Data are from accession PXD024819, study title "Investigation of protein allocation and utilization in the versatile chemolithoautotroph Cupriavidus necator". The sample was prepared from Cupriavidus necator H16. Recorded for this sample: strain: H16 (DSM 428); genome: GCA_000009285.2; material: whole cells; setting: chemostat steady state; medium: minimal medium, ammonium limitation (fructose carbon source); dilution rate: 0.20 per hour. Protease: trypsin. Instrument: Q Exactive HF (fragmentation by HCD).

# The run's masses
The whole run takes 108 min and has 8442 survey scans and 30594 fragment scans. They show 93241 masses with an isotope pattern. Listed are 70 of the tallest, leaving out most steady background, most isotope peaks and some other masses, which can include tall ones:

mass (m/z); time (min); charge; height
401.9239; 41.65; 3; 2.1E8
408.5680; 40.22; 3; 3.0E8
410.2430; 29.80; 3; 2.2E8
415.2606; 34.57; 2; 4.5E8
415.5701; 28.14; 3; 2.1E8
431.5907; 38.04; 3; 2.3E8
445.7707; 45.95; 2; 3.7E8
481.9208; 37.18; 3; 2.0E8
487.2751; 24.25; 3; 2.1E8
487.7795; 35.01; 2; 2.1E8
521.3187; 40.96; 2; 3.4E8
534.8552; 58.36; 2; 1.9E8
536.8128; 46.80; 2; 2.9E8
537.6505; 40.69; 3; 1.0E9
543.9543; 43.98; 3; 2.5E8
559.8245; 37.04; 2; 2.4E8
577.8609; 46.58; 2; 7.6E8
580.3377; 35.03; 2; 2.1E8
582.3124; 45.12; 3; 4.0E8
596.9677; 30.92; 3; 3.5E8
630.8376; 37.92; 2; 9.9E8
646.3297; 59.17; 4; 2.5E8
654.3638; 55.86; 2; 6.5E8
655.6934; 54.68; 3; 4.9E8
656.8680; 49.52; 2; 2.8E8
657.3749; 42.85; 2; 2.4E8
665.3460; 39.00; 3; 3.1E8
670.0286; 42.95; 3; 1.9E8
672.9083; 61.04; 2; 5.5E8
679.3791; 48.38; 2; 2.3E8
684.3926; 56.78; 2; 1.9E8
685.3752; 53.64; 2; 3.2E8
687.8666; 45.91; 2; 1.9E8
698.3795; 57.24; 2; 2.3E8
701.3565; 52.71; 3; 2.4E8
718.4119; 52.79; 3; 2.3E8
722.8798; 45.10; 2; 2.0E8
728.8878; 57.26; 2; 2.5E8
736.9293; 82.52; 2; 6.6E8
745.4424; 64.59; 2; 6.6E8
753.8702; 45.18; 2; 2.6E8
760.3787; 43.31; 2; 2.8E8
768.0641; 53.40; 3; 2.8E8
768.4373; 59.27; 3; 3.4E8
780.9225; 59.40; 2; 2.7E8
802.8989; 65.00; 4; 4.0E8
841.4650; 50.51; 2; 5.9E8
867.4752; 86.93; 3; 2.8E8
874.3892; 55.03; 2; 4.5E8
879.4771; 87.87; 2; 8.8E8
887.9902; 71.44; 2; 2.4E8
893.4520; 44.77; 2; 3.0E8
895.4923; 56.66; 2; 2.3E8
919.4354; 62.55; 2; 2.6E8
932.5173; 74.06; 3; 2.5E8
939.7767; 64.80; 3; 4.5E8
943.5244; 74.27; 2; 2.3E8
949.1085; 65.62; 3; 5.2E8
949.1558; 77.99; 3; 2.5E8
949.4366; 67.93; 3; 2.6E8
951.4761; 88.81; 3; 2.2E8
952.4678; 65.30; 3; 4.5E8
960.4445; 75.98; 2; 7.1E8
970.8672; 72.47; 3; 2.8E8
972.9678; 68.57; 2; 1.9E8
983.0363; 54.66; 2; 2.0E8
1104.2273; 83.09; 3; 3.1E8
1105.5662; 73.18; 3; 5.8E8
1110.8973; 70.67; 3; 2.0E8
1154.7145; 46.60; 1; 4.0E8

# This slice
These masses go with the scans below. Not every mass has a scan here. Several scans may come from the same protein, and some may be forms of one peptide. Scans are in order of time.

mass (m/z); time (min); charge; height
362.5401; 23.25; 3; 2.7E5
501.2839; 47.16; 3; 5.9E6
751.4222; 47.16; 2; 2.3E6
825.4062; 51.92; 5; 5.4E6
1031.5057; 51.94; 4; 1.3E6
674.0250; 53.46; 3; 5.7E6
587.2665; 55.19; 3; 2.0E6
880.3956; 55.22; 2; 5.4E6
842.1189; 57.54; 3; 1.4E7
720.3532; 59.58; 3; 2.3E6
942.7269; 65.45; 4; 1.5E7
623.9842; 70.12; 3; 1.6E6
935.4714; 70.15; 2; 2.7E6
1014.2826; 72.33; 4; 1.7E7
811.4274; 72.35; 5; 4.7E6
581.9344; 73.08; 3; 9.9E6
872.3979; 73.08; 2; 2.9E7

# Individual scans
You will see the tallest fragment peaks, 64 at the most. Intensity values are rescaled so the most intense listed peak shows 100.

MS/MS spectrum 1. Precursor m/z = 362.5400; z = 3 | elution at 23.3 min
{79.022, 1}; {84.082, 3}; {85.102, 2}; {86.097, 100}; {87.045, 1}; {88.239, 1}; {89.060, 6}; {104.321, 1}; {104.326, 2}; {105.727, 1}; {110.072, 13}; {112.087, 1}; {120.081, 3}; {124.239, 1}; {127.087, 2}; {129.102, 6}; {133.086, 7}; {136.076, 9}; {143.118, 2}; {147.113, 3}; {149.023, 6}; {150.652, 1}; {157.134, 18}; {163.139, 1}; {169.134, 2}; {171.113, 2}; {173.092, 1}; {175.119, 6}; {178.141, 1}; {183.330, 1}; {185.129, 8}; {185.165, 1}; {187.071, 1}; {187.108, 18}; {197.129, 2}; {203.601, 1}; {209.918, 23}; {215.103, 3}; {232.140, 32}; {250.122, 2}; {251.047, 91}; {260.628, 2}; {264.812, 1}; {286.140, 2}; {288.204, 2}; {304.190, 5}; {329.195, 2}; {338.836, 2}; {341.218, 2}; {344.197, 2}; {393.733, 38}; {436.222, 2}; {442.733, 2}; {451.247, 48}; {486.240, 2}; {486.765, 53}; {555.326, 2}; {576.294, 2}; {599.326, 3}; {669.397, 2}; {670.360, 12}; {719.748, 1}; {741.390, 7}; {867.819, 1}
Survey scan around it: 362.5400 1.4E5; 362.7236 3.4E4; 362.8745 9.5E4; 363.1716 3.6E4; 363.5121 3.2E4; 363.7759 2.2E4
Top candidate: LADVALRDGR, probability 0.95
Protein: D-aminoacylase (H16_B1209, Q0K1X5)
Labelled peaks: L/I immonium at 86.097, R-NH3 immonium at 112.087, internal VA-CO at 143.118, a2 at 157.134, internal VA at 171.113, y1 at 175.119, b2 at 185.129, internal AD at 187.071, internal DV-CO at 187.108, internal DV at 215.103, y2 at 232.140, internal ADV at 286.140, y6(2+) at 344.197, y7(2+) at 393.733, y8-NH3(2+) at 442.733, y8(2+) at 451.247, y4-NH3 at 486.240, y9(2+) at 486.765, y5-NH3 at 599.326, y6-NH3 at 670.360

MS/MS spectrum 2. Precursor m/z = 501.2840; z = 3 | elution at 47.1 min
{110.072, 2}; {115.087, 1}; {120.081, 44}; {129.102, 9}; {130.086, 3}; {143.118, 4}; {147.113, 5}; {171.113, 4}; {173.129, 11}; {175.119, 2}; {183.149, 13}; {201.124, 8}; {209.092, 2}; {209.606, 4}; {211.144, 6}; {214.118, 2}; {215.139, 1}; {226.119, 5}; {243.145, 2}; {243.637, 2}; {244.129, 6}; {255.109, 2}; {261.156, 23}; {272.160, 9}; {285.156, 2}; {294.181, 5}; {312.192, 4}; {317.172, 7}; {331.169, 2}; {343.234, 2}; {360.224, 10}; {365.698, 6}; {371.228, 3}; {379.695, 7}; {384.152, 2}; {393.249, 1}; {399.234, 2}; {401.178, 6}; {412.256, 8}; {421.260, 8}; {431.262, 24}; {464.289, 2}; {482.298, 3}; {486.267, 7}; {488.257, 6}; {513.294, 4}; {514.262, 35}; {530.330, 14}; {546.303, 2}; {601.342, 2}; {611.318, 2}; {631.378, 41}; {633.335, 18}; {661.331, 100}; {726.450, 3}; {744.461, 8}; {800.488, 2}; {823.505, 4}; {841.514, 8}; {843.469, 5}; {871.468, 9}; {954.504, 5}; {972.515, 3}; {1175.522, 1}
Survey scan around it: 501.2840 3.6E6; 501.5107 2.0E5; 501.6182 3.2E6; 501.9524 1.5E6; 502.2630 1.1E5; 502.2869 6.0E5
Top candidate: DRELFPLTVAVNK, probability 0.99
Protein: D-aminoacylase (H16_B1209, Q0K1X5)
Labelled peaks: F immonium at 120.081, y1-H2O at 129.102, y1-NH3 at 130.086, internal VA-CO at 143.118, y1 at 147.113, internal VA at 171.113, internal TV-CO at 173.129, internal PL-CO at 183.149, internal TV at 201.124, internal PL at 211.144, internal VN at 214.118, internal LT at 215.139, y2-H2O at 243.145, y2-NH3 at 244.129, b2-NH3 at 255.109, y2 at 261.156, internal TVA at 272.160, internal AVN at 285.156, internal PLT-H2O at 294.181, internal PLT at 312.192, b5(2+) at 331.169, y3 at 360.224, internal TVAV at 371.228, b6(2+) at 379.695, b3-NH3 at 384.152, internal REL at 399.234, b3 at 401.178, y8-H2O(2+) at 412.256, y8(2+) at 421.260, y4 at 431.262, internal PLTVA at 482.298, a4 at 486.267, b4 at 514.262, y5 at 530.330, internal RELF at 546.303, y6 at 631.378, a5 at 633.335, b5 at 661.331, y7-H2O at 726.450, y7 at 744.461, y8-H2O at 823.505, y8 at 841.514, a7 at 843.469, b7 at 871.468, b8-H2O at 954.504, b8 at 972.515

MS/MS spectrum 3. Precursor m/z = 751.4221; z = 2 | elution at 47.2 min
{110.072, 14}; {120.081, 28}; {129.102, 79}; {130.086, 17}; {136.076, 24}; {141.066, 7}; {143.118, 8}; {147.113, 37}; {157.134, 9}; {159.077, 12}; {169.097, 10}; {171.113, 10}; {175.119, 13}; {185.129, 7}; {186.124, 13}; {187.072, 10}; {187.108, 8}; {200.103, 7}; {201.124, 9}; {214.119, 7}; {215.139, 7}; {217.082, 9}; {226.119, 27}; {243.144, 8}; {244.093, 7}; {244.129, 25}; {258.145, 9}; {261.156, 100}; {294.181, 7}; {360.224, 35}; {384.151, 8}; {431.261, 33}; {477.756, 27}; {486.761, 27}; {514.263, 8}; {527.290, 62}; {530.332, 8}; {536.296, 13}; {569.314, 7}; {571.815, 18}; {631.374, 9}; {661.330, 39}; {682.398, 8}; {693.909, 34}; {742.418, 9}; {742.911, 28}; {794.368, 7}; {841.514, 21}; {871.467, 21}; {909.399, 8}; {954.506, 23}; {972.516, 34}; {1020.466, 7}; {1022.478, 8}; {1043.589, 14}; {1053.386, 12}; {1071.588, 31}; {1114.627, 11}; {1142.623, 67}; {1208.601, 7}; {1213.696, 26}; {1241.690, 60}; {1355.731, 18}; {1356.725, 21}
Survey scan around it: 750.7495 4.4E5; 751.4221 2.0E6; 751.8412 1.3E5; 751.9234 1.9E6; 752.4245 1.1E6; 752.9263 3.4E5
Same neutral mass as scan 2, in a different charge state and at about the same time. Recurring here: scan 2's b8, y1, y2, y3, y4, y5, y6 and y8.
Top candidate: DRELFPLTVAVNK, probability 0.99
Protein: D-aminoacylase (H16_B1209, Q0K1X5)
Labelled peaks: F immonium at 120.081, y1-H2O at 129.102, y1-NH3 at 130.086, internal VA-CO at 143.118, y1 at 147.113, internal VA at 171.113, internal VN-CO at 186.124, internal TV at 201.124, internal VN at 214.119, internal LT at 215.139, y2-H2O at 243.144, y2-NH3 at 244.129, y2 at 261.156, y3 at 360.224, b3-NH3 at 384.151, y4 at 431.261, b8-H2O(2+) at 477.756, b8(2+) at 486.761, b4 at 514.263, b9-H2O(2+) at 527.290, y5 at 530.332, b9(2+) at 536.296, b10(2+) at 571.815, y6 at 631.374, b5 at 661.330, y12(2+) at 693.909, prec-H2O(2+) at 742.418, prec-NH3(2+) at 742.911, y8 at 841.514, b7 at 871.467, b8-H2O at 954.506, b8 at 972.516, a9 at 1043.589, b9 at 1071.588, a10 at 1114.627, b10 at 1142.623, a11 at 1213.696, b11 at 1241.690, b12 at 1355.731, b12 M+1 at 1356.725

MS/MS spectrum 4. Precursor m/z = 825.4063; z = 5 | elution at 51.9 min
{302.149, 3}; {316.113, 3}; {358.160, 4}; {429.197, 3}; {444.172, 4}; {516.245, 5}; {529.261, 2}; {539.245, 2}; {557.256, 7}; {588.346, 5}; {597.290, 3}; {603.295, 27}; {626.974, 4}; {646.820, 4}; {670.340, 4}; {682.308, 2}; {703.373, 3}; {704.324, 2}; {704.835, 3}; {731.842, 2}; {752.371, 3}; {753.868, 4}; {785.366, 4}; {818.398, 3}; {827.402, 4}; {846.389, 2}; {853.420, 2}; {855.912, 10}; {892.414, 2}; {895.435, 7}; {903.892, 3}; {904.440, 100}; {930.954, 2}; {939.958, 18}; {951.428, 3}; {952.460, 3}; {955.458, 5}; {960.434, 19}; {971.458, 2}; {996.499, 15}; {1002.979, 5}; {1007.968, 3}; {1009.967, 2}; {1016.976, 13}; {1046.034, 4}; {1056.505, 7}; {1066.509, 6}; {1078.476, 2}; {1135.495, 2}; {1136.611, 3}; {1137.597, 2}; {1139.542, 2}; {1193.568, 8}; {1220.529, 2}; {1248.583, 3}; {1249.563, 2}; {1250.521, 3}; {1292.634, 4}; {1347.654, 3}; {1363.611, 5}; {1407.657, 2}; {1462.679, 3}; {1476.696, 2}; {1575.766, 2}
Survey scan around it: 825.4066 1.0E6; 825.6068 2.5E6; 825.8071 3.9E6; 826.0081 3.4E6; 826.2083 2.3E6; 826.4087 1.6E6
Top candidate: IDEAGAIDPDAASHVVEGDGLVLAPGFVDVHTHDDTNVVR, probability 0.99
Protein: D-aminoacylase (H16_B1209, Q0K1X5)
Labelled peaks: internal PGF at 302.149, internal DEA at 316.113, b3 at 358.160, b4 at 429.197, internal PGFVD at 516.245, a6 at 529.261, b6-H2O at 539.245, b6 at 557.256, y5 at 588.346, y10(2+) at 597.290, y16(3+) at 603.295, y17(3+) at 626.974, y11(2+) at 646.820, b7 at 670.340, b14(2+) at 682.308, y6 at 703.373, b15(2+) at 731.842, y13(2+) at 753.868, b8 at 785.366, y7 at 818.398, y14(2+) at 827.402, y15(2+) at 855.912, y16-H2O(2+) at 895.435, y16(2+) at 904.440, y17-H2O(2+) at 930.954, y17(2+) at 939.958, b20-H2O(2+) at 951.428, y8 at 955.458, b20(2+) at 960.434, y18(2+) at 996.499, b21-H2O(2+) at 1007.968, b21(2+) at 1016.976, y19(2+) at 1046.034, y9 at 1056.505, b22(2+) at 1066.509, y10 at 1193.568, y11 at 1292.634, b14 at 1363.611, y12 at 1407.657, b15 at 1462.679, b32-H2O(2+) at 1575.766

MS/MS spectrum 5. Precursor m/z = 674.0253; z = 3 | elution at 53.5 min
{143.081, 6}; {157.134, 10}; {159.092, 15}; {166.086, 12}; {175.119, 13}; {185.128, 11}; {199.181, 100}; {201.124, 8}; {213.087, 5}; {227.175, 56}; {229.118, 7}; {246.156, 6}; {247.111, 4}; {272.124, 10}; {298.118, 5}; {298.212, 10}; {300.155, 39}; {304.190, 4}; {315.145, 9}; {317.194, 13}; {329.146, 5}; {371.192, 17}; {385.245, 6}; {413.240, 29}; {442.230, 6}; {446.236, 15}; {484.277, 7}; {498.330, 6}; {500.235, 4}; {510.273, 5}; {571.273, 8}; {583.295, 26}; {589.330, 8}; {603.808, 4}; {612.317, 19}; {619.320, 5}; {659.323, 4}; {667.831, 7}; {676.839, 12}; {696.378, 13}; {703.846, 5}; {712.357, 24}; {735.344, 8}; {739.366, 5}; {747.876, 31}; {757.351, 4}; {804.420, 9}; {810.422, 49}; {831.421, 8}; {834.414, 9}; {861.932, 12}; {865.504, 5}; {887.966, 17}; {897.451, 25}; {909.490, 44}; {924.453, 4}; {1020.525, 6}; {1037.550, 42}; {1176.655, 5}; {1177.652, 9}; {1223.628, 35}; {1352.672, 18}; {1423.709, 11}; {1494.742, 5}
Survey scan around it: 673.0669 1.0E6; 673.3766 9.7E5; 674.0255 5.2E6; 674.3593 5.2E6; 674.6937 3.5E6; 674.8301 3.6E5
Top candidate: LLADIAAEWQVNLHEAAR, probability 0.99
Protein: D-aminoacylase (H16_B1209, Q0K1X5)
Labelled peaks: internal AA at 143.081, internal LA-CO at 157.134, W immonium at 159.092, y1 at 175.119, internal LA at 185.128, a2 at 199.181, internal DI-CO at 201.124, b2 at 227.175, internal DI at 229.118, y2 at 246.156, internal AAE at 272.124, b3 at 298.212, internal LAD at 300.155, internal WQ at 315.145, y3 at 317.194, internal ADIA at 371.192, a4 at 385.245, b4 at 413.240, y4 at 446.236, y9-H2O(2+) at 510.273, y5 at 583.295, y10-NH3(2+) at 603.808, y10(2+) at 612.317, y11-H2O(2+) at 667.831, y11(2+) at 676.839, y6 at 696.378, y12-NH3(2+) at 703.846, y12(2+) at 712.357, y13-NH3(2+) at 739.366, y13(2+) at 747.876, y14(2+) at 804.420, y7 at 810.422, y15(2+) at 861.932, b16(2+) at 887.966, y16(2+) at 897.451, y8 at 909.490, y9-NH3 at 1020.525, y9 at 1037.550, y10 at 1223.628, y11 at 1352.672, y12 at 1423.709, y13 at 1494.742

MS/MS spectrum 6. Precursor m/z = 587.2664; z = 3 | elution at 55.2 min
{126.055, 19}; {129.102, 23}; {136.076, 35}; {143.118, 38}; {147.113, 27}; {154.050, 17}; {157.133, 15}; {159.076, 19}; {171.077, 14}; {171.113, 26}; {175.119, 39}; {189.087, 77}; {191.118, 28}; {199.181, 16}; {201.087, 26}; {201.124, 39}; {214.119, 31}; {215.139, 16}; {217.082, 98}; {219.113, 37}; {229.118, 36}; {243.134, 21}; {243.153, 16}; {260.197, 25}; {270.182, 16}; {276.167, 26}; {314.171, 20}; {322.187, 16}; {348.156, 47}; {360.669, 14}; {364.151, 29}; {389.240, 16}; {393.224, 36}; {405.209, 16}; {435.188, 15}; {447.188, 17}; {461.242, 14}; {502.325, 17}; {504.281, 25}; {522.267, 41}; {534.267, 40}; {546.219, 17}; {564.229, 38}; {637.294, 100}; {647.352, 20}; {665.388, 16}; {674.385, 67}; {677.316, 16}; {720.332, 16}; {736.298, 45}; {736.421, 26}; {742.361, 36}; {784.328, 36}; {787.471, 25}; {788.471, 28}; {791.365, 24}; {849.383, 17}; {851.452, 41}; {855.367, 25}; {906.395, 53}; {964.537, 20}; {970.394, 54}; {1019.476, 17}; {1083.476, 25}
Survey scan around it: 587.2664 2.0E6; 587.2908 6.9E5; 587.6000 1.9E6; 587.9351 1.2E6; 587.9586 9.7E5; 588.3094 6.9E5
Top candidate: SEFAEILDAM(ox)DEAFR, probability 0.99
Protein: D-aminoacylase (H16_B1209, Q0K1X5)
Labelled peaks: y1 at 175.119, a2 at 189.087, b2 at 217.082, internal AEI at 314.171, y2 at 322.187, internal EFA at 348.156, b3 at 364.151, y3 at 393.224, b4 at 435.188, internal LDAM(ox) at 447.188, internal FAEI at 461.242, y4 at 522.267, b5-H2O at 546.219, b5 at 564.229, y5 at 637.294, b6 at 677.316, y6-CH4SO at 720.332, y6 at 784.328, y7-CH4SO at 791.365, y7 at 855.367, y8-CH4SO at 906.395, y8 at 970.394, y9-CH4SO at 1019.476, y9 at 1083.476
Probable second peptide in the scan: TPLSIDDVQLGLVETR [z=3] - y2 at 276.167, y3 at 405.209, y4 at 504.281, y6 at 674.385, b7 at 742.361, y7 at 787.471

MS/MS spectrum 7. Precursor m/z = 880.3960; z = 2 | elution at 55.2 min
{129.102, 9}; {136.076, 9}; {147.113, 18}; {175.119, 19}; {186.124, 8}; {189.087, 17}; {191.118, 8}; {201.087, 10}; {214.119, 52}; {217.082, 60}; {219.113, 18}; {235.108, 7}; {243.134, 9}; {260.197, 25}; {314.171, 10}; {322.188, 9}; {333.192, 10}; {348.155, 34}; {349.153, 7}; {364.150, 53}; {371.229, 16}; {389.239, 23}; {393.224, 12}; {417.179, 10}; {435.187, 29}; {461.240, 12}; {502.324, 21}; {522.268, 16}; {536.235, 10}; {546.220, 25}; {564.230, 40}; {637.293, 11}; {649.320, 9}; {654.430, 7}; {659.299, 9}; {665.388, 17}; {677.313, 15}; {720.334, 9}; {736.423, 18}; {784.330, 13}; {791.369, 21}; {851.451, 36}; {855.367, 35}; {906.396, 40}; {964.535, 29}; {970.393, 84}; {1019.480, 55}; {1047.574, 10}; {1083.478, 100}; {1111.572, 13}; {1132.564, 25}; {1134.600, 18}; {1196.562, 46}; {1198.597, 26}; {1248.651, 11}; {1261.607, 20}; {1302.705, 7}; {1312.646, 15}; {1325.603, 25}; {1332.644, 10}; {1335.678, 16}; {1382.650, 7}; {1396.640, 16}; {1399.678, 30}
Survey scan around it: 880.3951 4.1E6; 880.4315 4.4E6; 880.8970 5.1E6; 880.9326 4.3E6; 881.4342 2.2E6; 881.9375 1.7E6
The same neutral mass as scan 6, at another charge and at about the same time. The peaks in common include that scan's y2, y3, y4, y5, y6, y7, y8 and y9.
Top candidate: SEFAEILDAM(ox)DEAFR, probability 0.99
Protein: D-aminoacylase (H16_B1209, Q0K1X5)
Labelled peaks: y1 at 175.119, a2 at 189.087, internal FA-CO at 191.118, internal AE at 201.087, b2 at 217.082, internal FA at 219.113, internal EI at 243.134, internal AEI at 314.171, y2 at 322.188, internal EFA at 348.155, b3 at 364.150, y3 at 393.224, b4-H2O at 417.179, b4 at 435.187, internal FAEI at 461.240, y4 at 522.268, a5 at 536.235, b5-H2O at 546.220, b5 at 564.230, y5 at 637.293, a6 at 649.320, b6-H2O at 659.299, b6 at 677.313, y6-CH4SO at 720.334, y6 at 784.330, y7-CH4SO at 791.369, y7 at 855.367, y8-CH4SO at 906.396, y8 at 970.393, y9-CH4SO at 1019.480, y9 at 1083.478, y10-CH4SO at 1132.564, y10 at 1196.562, y11-CH4SO at 1261.607, y11 at 1325.603, y12-CH4SO at 1332.644, y12 at 1396.640
Probable second peptide in the scan: GGVFSNSM(ox)IDAYIELK [z=2] - y1 at 147.113, b3 at 214.119, y2 at 260.197, y3 at 389.239, y4 at 502.324, y5 at 665.388, y6 at 736.423, y7 at 851.451, y8 at 964.535, y9 at 1111.572, y10 at 1198.597, y11 at 1312.646, y12 at 1399.678

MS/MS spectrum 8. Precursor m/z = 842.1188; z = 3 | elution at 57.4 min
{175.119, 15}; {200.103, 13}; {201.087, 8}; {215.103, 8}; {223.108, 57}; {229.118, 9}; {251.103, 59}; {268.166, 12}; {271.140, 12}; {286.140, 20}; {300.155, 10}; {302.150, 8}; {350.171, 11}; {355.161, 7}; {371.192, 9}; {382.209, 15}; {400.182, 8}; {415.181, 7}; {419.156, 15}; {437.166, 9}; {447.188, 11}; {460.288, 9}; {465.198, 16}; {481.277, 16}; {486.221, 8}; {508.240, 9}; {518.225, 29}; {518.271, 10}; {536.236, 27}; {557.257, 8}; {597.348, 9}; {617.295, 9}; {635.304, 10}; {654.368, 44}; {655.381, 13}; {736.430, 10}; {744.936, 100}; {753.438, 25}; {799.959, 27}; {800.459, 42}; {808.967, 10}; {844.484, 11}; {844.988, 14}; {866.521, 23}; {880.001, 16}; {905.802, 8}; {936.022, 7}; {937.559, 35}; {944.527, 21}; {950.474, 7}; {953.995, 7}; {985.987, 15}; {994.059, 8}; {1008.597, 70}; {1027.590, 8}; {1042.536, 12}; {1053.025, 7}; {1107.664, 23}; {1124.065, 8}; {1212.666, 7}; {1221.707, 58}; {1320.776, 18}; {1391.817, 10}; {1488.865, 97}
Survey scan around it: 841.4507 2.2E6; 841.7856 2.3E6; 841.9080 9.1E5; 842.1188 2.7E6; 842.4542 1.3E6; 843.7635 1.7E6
Top candidate: SYVDAVEAAQPAVNVAALVGHTALR at M+2, probability 0.99
Protein: D-aminoacylase (H16_B1209, Q0K1X5)
Labelled peaks: y1 at 175.119, internal AQ at 200.103, internal EA at 201.087, internal VD at 215.103, a2 at 223.108, internal VE at 229.118, b2 at 251.103, internal PAV at 268.166, internal AAQ at 271.140, internal VDA at 286.140, internal AVE at 300.155, b3 at 350.171, internal AVEA at 371.192, internal PAVN at 382.209, internal EAAQ at 400.182, internal DAVE at 415.181, b4-H2O at 447.188, y4 at 460.288, b4 at 465.198, internal PAVNV at 481.277, a5 at 508.240, b5-H2O at 518.225, b5 at 536.236, y5 at 597.348, b6-H2O at 617.295, b6 at 635.304, y6 at 654.368, y15-NH3(2+) at 736.430, y15(2+) at 744.936, y7 at 753.438, y16-H2O(2+) at 799.959, y16-NH3(2+) at 800.459, y16(2+) at 808.967, y17(2+) at 844.484, y17(2+) M+1 at 844.988, y8 at 866.521, y18(2+) at 880.001, y9 at 937.559, y19(2+) at 944.527, y20(2+) at 994.059, y10 at 1008.597, y11 at 1107.664, y12 at 1221.707, y13 at 1320.776, y14 at 1391.817, y15 at 1488.865

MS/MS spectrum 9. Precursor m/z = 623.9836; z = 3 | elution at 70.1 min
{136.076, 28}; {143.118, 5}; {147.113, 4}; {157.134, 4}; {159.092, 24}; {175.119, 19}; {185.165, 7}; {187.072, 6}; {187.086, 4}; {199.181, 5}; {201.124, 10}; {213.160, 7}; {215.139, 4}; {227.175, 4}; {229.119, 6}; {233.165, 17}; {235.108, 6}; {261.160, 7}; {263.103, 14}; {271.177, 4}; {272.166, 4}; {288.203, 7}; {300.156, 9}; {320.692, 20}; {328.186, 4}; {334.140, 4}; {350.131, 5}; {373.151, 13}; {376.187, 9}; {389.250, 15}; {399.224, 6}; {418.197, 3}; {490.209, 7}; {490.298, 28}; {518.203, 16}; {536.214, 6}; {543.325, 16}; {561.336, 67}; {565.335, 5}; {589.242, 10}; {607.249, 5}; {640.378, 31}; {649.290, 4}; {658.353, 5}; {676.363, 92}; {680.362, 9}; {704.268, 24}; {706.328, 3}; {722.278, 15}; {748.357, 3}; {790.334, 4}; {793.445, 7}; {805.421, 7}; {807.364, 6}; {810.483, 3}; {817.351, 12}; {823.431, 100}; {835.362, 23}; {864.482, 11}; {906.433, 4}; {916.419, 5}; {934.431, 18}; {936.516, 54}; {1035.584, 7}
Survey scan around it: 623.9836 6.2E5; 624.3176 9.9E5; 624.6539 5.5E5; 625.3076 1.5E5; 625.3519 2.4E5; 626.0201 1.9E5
Top candidate: EGYWADLVLFDATTIR, probability 0.99
Protein: D-aminoacylase (H16_B1209, Q0K1X5)
Labelled peaks: Y immonium at 136.076, W immonium at 159.092, y1 at 175.119, internal LV-CO at 185.165, b2 at 187.072, internal DL-CO at 201.124, internal LV at 213.160, internal TI at 215.139, internal DL at 229.119, internal LF-CO at 233.165, internal FD-CO at 235.108, internal LF at 261.160, internal FD at 263.103, y2-NH3 at 271.177, y5-H2O(2+) at 272.166, y2 at 288.203, internal ADL at 300.156, internal DLV at 328.186, internal FDA at 334.140, b3 at 350.131, internal WAD at 373.151, internal LFD at 376.187, y3 at 389.250, internal ADLV at 399.224, y4 at 490.298, b4-H2O at 518.203, b4 at 536.214, y5-H2O at 543.325, y5 at 561.336, b5-H2O at 589.242, b5 at 607.249, y6-H2O at 658.353, y6 at 676.363, b6-H2O at 704.268, b6 at 722.278, y7-H2O at 805.421, a7 at 807.364, b7-H2O at 817.351, y7 at 823.431, b7 at 835.362, a8 at 906.433, b8-H2O at 916.419, b8 at 934.431, y8 at 936.516, y9 at 1035.584

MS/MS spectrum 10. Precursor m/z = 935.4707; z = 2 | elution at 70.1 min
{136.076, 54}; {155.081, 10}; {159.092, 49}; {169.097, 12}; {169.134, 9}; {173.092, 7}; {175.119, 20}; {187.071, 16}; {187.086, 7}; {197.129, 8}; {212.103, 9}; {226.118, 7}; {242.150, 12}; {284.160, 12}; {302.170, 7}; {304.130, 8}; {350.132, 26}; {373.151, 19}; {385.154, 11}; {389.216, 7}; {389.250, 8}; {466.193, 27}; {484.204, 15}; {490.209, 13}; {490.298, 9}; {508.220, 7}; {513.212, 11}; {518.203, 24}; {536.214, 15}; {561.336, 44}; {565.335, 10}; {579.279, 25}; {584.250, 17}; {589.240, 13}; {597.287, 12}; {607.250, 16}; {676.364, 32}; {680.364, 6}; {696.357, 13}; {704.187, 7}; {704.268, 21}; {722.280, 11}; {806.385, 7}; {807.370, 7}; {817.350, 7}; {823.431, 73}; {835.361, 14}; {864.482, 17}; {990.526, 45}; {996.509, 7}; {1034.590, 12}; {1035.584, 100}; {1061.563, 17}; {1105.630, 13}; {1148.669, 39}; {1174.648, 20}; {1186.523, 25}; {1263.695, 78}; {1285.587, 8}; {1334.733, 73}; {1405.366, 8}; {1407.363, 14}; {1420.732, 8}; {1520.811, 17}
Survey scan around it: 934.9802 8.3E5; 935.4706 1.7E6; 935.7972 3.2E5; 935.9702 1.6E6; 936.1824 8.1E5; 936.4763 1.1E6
Same neutral mass as scan 9, at another charge and at about the same time. The peaks in common include scan 9's b7, y1, y3, y4, y5, y6, y7 and y9.
Top candidate: EGYWADLVLFDATTIR, probability 0.99
Protein: D-aminoacylase (H16_B1209, Q0K1X5)
Labelled peaks: Y immonium at 136.076, internal AT-H2O at 155.081, W immonium at 159.092, internal AT at 173.092, y1 at 175.119, b2 at 187.071, b3 at 350.132, internal WAD at 373.151, y3 at 389.250, y4 at 490.298, a4 at 508.220, b4-H2O at 518.203, b4 at 536.214, y5 at 561.336, b5-H2O at 589.240, b5 at 607.250, y6 at 676.364, b6-H2O at 704.268, b6 at 722.280, a7 at 807.370, b7-H2O at 817.350, y7 at 823.431, b7 at 835.361, y9 at 1035.584, y10 at 1148.669, y11 at 1263.695, y12 at 1334.733, y13 at 1520.811

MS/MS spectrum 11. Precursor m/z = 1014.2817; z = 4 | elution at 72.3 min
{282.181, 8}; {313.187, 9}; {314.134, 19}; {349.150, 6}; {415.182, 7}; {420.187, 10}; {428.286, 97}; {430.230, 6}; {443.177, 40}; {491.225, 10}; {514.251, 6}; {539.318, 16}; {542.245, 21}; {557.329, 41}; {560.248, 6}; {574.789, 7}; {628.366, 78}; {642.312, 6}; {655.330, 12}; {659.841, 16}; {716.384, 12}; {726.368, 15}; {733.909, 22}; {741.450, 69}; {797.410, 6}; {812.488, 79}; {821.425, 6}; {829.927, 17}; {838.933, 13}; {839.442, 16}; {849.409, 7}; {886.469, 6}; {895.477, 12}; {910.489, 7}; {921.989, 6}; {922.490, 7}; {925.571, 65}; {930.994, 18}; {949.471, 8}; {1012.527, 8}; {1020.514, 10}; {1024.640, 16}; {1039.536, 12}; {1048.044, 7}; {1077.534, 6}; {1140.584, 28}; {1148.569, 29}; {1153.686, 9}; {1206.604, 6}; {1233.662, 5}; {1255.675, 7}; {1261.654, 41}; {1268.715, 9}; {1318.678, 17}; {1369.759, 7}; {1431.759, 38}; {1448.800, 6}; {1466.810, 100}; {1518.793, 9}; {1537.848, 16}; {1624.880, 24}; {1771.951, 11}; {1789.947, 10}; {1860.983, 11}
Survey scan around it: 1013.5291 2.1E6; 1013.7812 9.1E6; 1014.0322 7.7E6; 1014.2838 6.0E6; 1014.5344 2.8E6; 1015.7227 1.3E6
Top candidate: AQLEEALQHGALGLSTGLAYANAFSAPTDEVLALAEPLAK at M+3, probability 0.98
Protein: D-aminoacylase (H16_B1209, Q0K1X5)
Labelled peaks: internal PLA at 282.181, b3 at 313.187, internal PTD at 314.134, internal YAN at 349.150, internal AYAN at 420.187, y4 at 428.286, internal PTDE at 443.177, y5-H2O at 539.318, internal PTDEV at 542.245, y5 at 557.329, b11(2+) at 574.789, y6 at 628.366, b6 at 642.312, internal PTDEVL at 655.330, b13(2+) at 659.841, b14(2+) at 716.384, y14(2+) at 733.909, y7 at 741.450, y8 at 812.488, b17-H2O(2+) at 829.927, b17(2+) at 838.933, b17(2+) M+1 at 839.442, b18(2+) at 895.477, y18(2+) at 921.989, y18(2+) M+1 at 922.490, y9 at 925.571, b19(2+) at 930.994, b20(2+) at 1012.527, b9 at 1020.514, y10 at 1024.640, b21-NH3(2+) at 1039.536, b21(2+) at 1048.044, b10 at 1077.534, b23(2+) at 1140.584, b11 at 1148.569, y11 at 1153.686, a12 at 1233.662, b12 at 1261.654, y12 at 1268.715, b13 at 1318.678, y13 at 1369.759, b14 at 1431.759, y14-H2O at 1448.800, y14 at 1466.810, b15 at 1518.793, y15 at 1537.848, y16 at 1624.880, y17 at 1771.951, b18 at 1789.947, b19 at 1860.983

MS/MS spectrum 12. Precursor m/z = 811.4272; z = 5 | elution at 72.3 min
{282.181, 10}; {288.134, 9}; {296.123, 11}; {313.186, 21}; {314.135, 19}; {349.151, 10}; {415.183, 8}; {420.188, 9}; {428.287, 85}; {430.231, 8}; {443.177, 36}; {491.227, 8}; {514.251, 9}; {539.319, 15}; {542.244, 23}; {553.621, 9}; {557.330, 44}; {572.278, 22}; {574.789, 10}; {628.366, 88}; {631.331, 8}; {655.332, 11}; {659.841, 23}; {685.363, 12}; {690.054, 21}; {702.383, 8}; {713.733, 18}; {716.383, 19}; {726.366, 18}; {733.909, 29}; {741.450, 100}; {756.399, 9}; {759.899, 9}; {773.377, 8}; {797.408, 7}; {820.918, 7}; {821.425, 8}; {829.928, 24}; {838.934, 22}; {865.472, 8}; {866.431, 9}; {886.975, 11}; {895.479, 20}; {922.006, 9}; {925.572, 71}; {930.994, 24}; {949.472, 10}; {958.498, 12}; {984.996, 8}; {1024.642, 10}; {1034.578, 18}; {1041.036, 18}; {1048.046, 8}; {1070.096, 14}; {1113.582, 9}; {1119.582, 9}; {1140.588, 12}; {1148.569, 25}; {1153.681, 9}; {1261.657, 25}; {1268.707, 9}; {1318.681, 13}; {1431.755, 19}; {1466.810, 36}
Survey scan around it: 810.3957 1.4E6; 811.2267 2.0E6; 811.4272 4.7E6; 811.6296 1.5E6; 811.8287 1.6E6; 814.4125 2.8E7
Top candidate: AQLEEALQHGALGLSTGLAYANAFSAPTDEVLALAEPLAK at M+2, probability 0.99
Protein: D-aminoacylase (H16_B1209, Q0K1X5)
Labelled peaks: internal PLA at 282.181, internal PTD-H2O at 296.123, b3 at 313.186, internal PTD at 314.135, internal YAN at 349.151, internal AYAN at 420.188, y4 at 428.287, internal PTDE at 443.177, y5-H2O at 539.319, internal PTDEV at 542.244, y5 at 557.330, b11(2+) at 574.789, y6 at 628.366, b12(2+) at 631.331, internal PTDEVL at 655.332, b13(2+) at 659.841, b14(2+) at 716.383, y14(2+) at 733.909, y7 at 741.450, b15(2+) at 759.899, b17-H2O(2+) at 829.928, b17(2+) at 838.934, b8-NH3 at 866.431, b18(2+) at 895.479, y9 at 925.572, b19(2+) at 930.994, y10 at 1024.642, b21(2+) at 1048.046, b23(2+) at 1140.588, b11 at 1148.569, y11 at 1153.681, b12 at 1261.657, y12 at 1268.707, b13 at 1318.681, b14 at 1431.755, y14 at 1466.810

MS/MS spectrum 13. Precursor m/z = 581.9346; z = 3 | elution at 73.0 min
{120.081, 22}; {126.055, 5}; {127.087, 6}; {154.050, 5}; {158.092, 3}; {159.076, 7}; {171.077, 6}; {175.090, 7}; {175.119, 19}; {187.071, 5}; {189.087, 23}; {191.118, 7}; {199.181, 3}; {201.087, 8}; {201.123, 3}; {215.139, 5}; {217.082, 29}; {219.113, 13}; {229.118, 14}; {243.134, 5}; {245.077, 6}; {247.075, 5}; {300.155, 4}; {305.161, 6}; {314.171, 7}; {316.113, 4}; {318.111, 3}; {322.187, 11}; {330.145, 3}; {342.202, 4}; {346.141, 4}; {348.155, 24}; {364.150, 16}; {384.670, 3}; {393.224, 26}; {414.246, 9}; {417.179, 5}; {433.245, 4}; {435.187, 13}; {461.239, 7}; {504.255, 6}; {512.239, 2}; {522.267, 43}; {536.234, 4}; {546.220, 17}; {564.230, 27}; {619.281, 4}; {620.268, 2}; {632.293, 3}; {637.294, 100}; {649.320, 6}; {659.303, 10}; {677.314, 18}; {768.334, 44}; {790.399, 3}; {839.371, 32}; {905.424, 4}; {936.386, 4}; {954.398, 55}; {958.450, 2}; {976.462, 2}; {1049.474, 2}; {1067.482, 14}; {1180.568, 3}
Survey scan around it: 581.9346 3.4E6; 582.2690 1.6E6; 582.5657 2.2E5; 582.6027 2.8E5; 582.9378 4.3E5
Against scan 6, this peptide measures about 16.00 Da lighter. Shared peaks include scan 6's b4, b5, b6, y1, y2, y3, y4 and y5. Shifted by that mass: scan 6's y6 to 768.334, y7 to 839.371, y8 to 954.398, y9 to 1067.482.
Top candidate: SEFAEILDAMDEAFR, probability 0.99
Protein: D-aminoacylase (H16_B1209, Q0K1X5)
Labelled peaks: F immonium at 120.081, y1-NH3 at 158.092, internal DA-CO at 159.076, y1 at 175.119, internal DA at 187.071, a2 at 189.087, internal FA-CO at 191.118, internal AE at 201.087, internal LD-CO at 201.123, internal EI-CO at 215.139, b2 at 217.082, internal FA at 219.113, internal LD at 229.118, internal EI at 243.134, internal DE at 245.077, internal MD at 247.075, internal LDA at 300.155, y2-NH3 at 305.161, internal AEI at 314.171, internal DEA at 316.113, internal DAM at 318.111, y2 at 322.187, internal EFA-H2O at 330.145, internal ILD at 342.202, b3-H2O at 346.141, internal EFA at 348.155, b3 at 364.150, y6(2+) at 384.670, y3 at 393.224, b4-H2O at 417.179, b4 at 435.187, internal FAEI at 461.239, y4-H2O at 504.255, y4 at 522.267, a5 at 536.234, b5-H2O at 546.220, b5 at 564.230, y5-H2O at 619.281, y5-NH3 at 620.268, y5 at 637.294, a6 at 649.320, b6-H2O at 659.303, b6 at 677.314, y6 at 768.334, b7 at 790.399, y7 at 839.371, b8 at 905.424, y8-H2O at 936.386, y8 at 954.398, b9-H2O at 958.450, b9 at 976.462, y9-H2O at 1049.474, y9 at 1067.482, y10 at 1180.568

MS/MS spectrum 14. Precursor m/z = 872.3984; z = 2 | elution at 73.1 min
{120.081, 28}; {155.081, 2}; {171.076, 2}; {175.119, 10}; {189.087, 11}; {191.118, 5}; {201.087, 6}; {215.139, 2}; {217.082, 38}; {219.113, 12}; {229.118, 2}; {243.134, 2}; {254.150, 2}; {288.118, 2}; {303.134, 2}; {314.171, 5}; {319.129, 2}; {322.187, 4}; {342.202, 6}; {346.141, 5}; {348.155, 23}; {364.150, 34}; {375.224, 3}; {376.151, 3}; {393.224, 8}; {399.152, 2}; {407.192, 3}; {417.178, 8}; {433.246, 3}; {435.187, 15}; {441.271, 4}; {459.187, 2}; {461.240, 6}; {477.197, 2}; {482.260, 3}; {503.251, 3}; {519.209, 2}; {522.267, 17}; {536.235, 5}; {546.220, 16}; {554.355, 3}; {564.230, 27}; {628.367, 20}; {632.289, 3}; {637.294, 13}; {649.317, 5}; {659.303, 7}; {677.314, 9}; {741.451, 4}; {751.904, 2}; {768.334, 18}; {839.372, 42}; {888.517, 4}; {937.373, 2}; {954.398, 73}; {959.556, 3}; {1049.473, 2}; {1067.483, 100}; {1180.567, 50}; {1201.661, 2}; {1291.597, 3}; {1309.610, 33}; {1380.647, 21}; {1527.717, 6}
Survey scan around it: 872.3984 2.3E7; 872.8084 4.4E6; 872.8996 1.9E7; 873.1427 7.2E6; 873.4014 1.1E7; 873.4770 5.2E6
Same neutral mass as scan 13, at another charge and at about the same time. Recurring here: that scan's y3, y4, y5, y6, y7, y8, y9 and y10.
Top candidate: SEFAEILDAMDEAFR, probability 0.99
Protein: D-aminoacylase (H16_B1209, Q0K1X5)
Labelled peaks: F immonium at 120.081, y1 at 175.119, a2 at 189.087, internal FA-CO at 191.118, internal AE at 201.087, internal EI-CO at 215.139, b2 at 217.082, internal FA at 219.113, internal LD at 229.118, internal EI at 243.134, internal AEI at 314.171, y2 at 322.187, internal ILD at 342.202, b3-H2O at 346.141, internal EFA at 348.155, b3 at 364.150, y3 at 393.224, a4 at 407.192, b4-H2O at 417.178, b4 at 435.187, internal FAEI at 461.240, internal EFAE at 477.197, y4 at 522.267, a5 at 536.235, b5-H2O at 546.220, b5 at 564.230, y5 at 637.294, a6 at 649.317, b6-H2O at 659.303, b6 at 677.314, y6 at 768.334, y7 at 839.372, y8-NH3 at 937.373, y8 at 954.398, y9-H2O at 1049.473, y9 at 1067.483, y10 at 1180.567, y11-H2O at 1291.597, y11 at 1309.610, y12 at 1380.647, y13 at 1527.717

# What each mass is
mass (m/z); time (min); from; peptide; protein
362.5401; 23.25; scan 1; LADVALRDGR; D-aminoacylase (Q0K1X5)
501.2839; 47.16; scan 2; DRELFPLTVAVNK; D-aminoacylase (Q0K1X5)
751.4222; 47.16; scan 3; DRELFPLTVAVNK; D-aminoacylase (Q0K1X5)
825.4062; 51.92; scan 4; IDEAGAIDPDAASHVVEGDGLVLAPGFVDVHTHDDTNVVR; D-aminoacylase (Q0K1X5)
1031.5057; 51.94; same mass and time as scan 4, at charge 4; IDEAGAIDPDAASHVVEGDGLVLAPGFVDVHTHDDTNVVR; D-aminoacylase (Q0K1X5)
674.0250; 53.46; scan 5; LLADIAAEWQVNLHEAAR; D-aminoacylase (Q0K1X5)
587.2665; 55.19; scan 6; SEFAEILDAM(ox)DEAFR; D-aminoacylase (Q0K1X5)
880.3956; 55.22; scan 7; SEFAEILDAM(ox)DEAFR; D-aminoacylase (Q0K1X5)
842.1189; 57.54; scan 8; SYVDAVEAAQPAVNVAALVGHTALR at M+2; D-aminoacylase (Q0K1X5)
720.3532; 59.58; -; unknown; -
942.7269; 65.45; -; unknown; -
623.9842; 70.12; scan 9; EGYWADLVLFDATTIR; D-aminoacylase (Q0K1X5)
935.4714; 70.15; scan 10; EGYWADLVLFDATTIR; D-aminoacylase (Q0K1X5)
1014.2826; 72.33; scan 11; AQLEEALQHGALGLSTGLAYANAFSAPTDEVLALAEPLAK at M+3; D-aminoacylase (Q0K1X5)
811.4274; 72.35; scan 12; AQLEEALQHGALGLSTGLAYANAFSAPTDEVLALAEPLAK at M+2; D-aminoacylase (Q0K1X5)
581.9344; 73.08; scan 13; SEFAEILDAMDEAFR; D-aminoacylase (Q0K1X5)
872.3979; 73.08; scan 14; SEFAEILDAMDEAFR; D-aminoacylase (Q0K1X5)

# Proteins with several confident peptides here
- Scans 1, 2, 3, 4, 5, 6, 7, 8, 9, 10, 11, 12, 13 and 14: 8 peptides of D-aminoacylase (H16_B1209, Q0K1X5). These scans cover residues 24-33, 37-76, 129-153, 174-213, 224-238, 319-336, 393-405 and 424-439 of its 490 residues.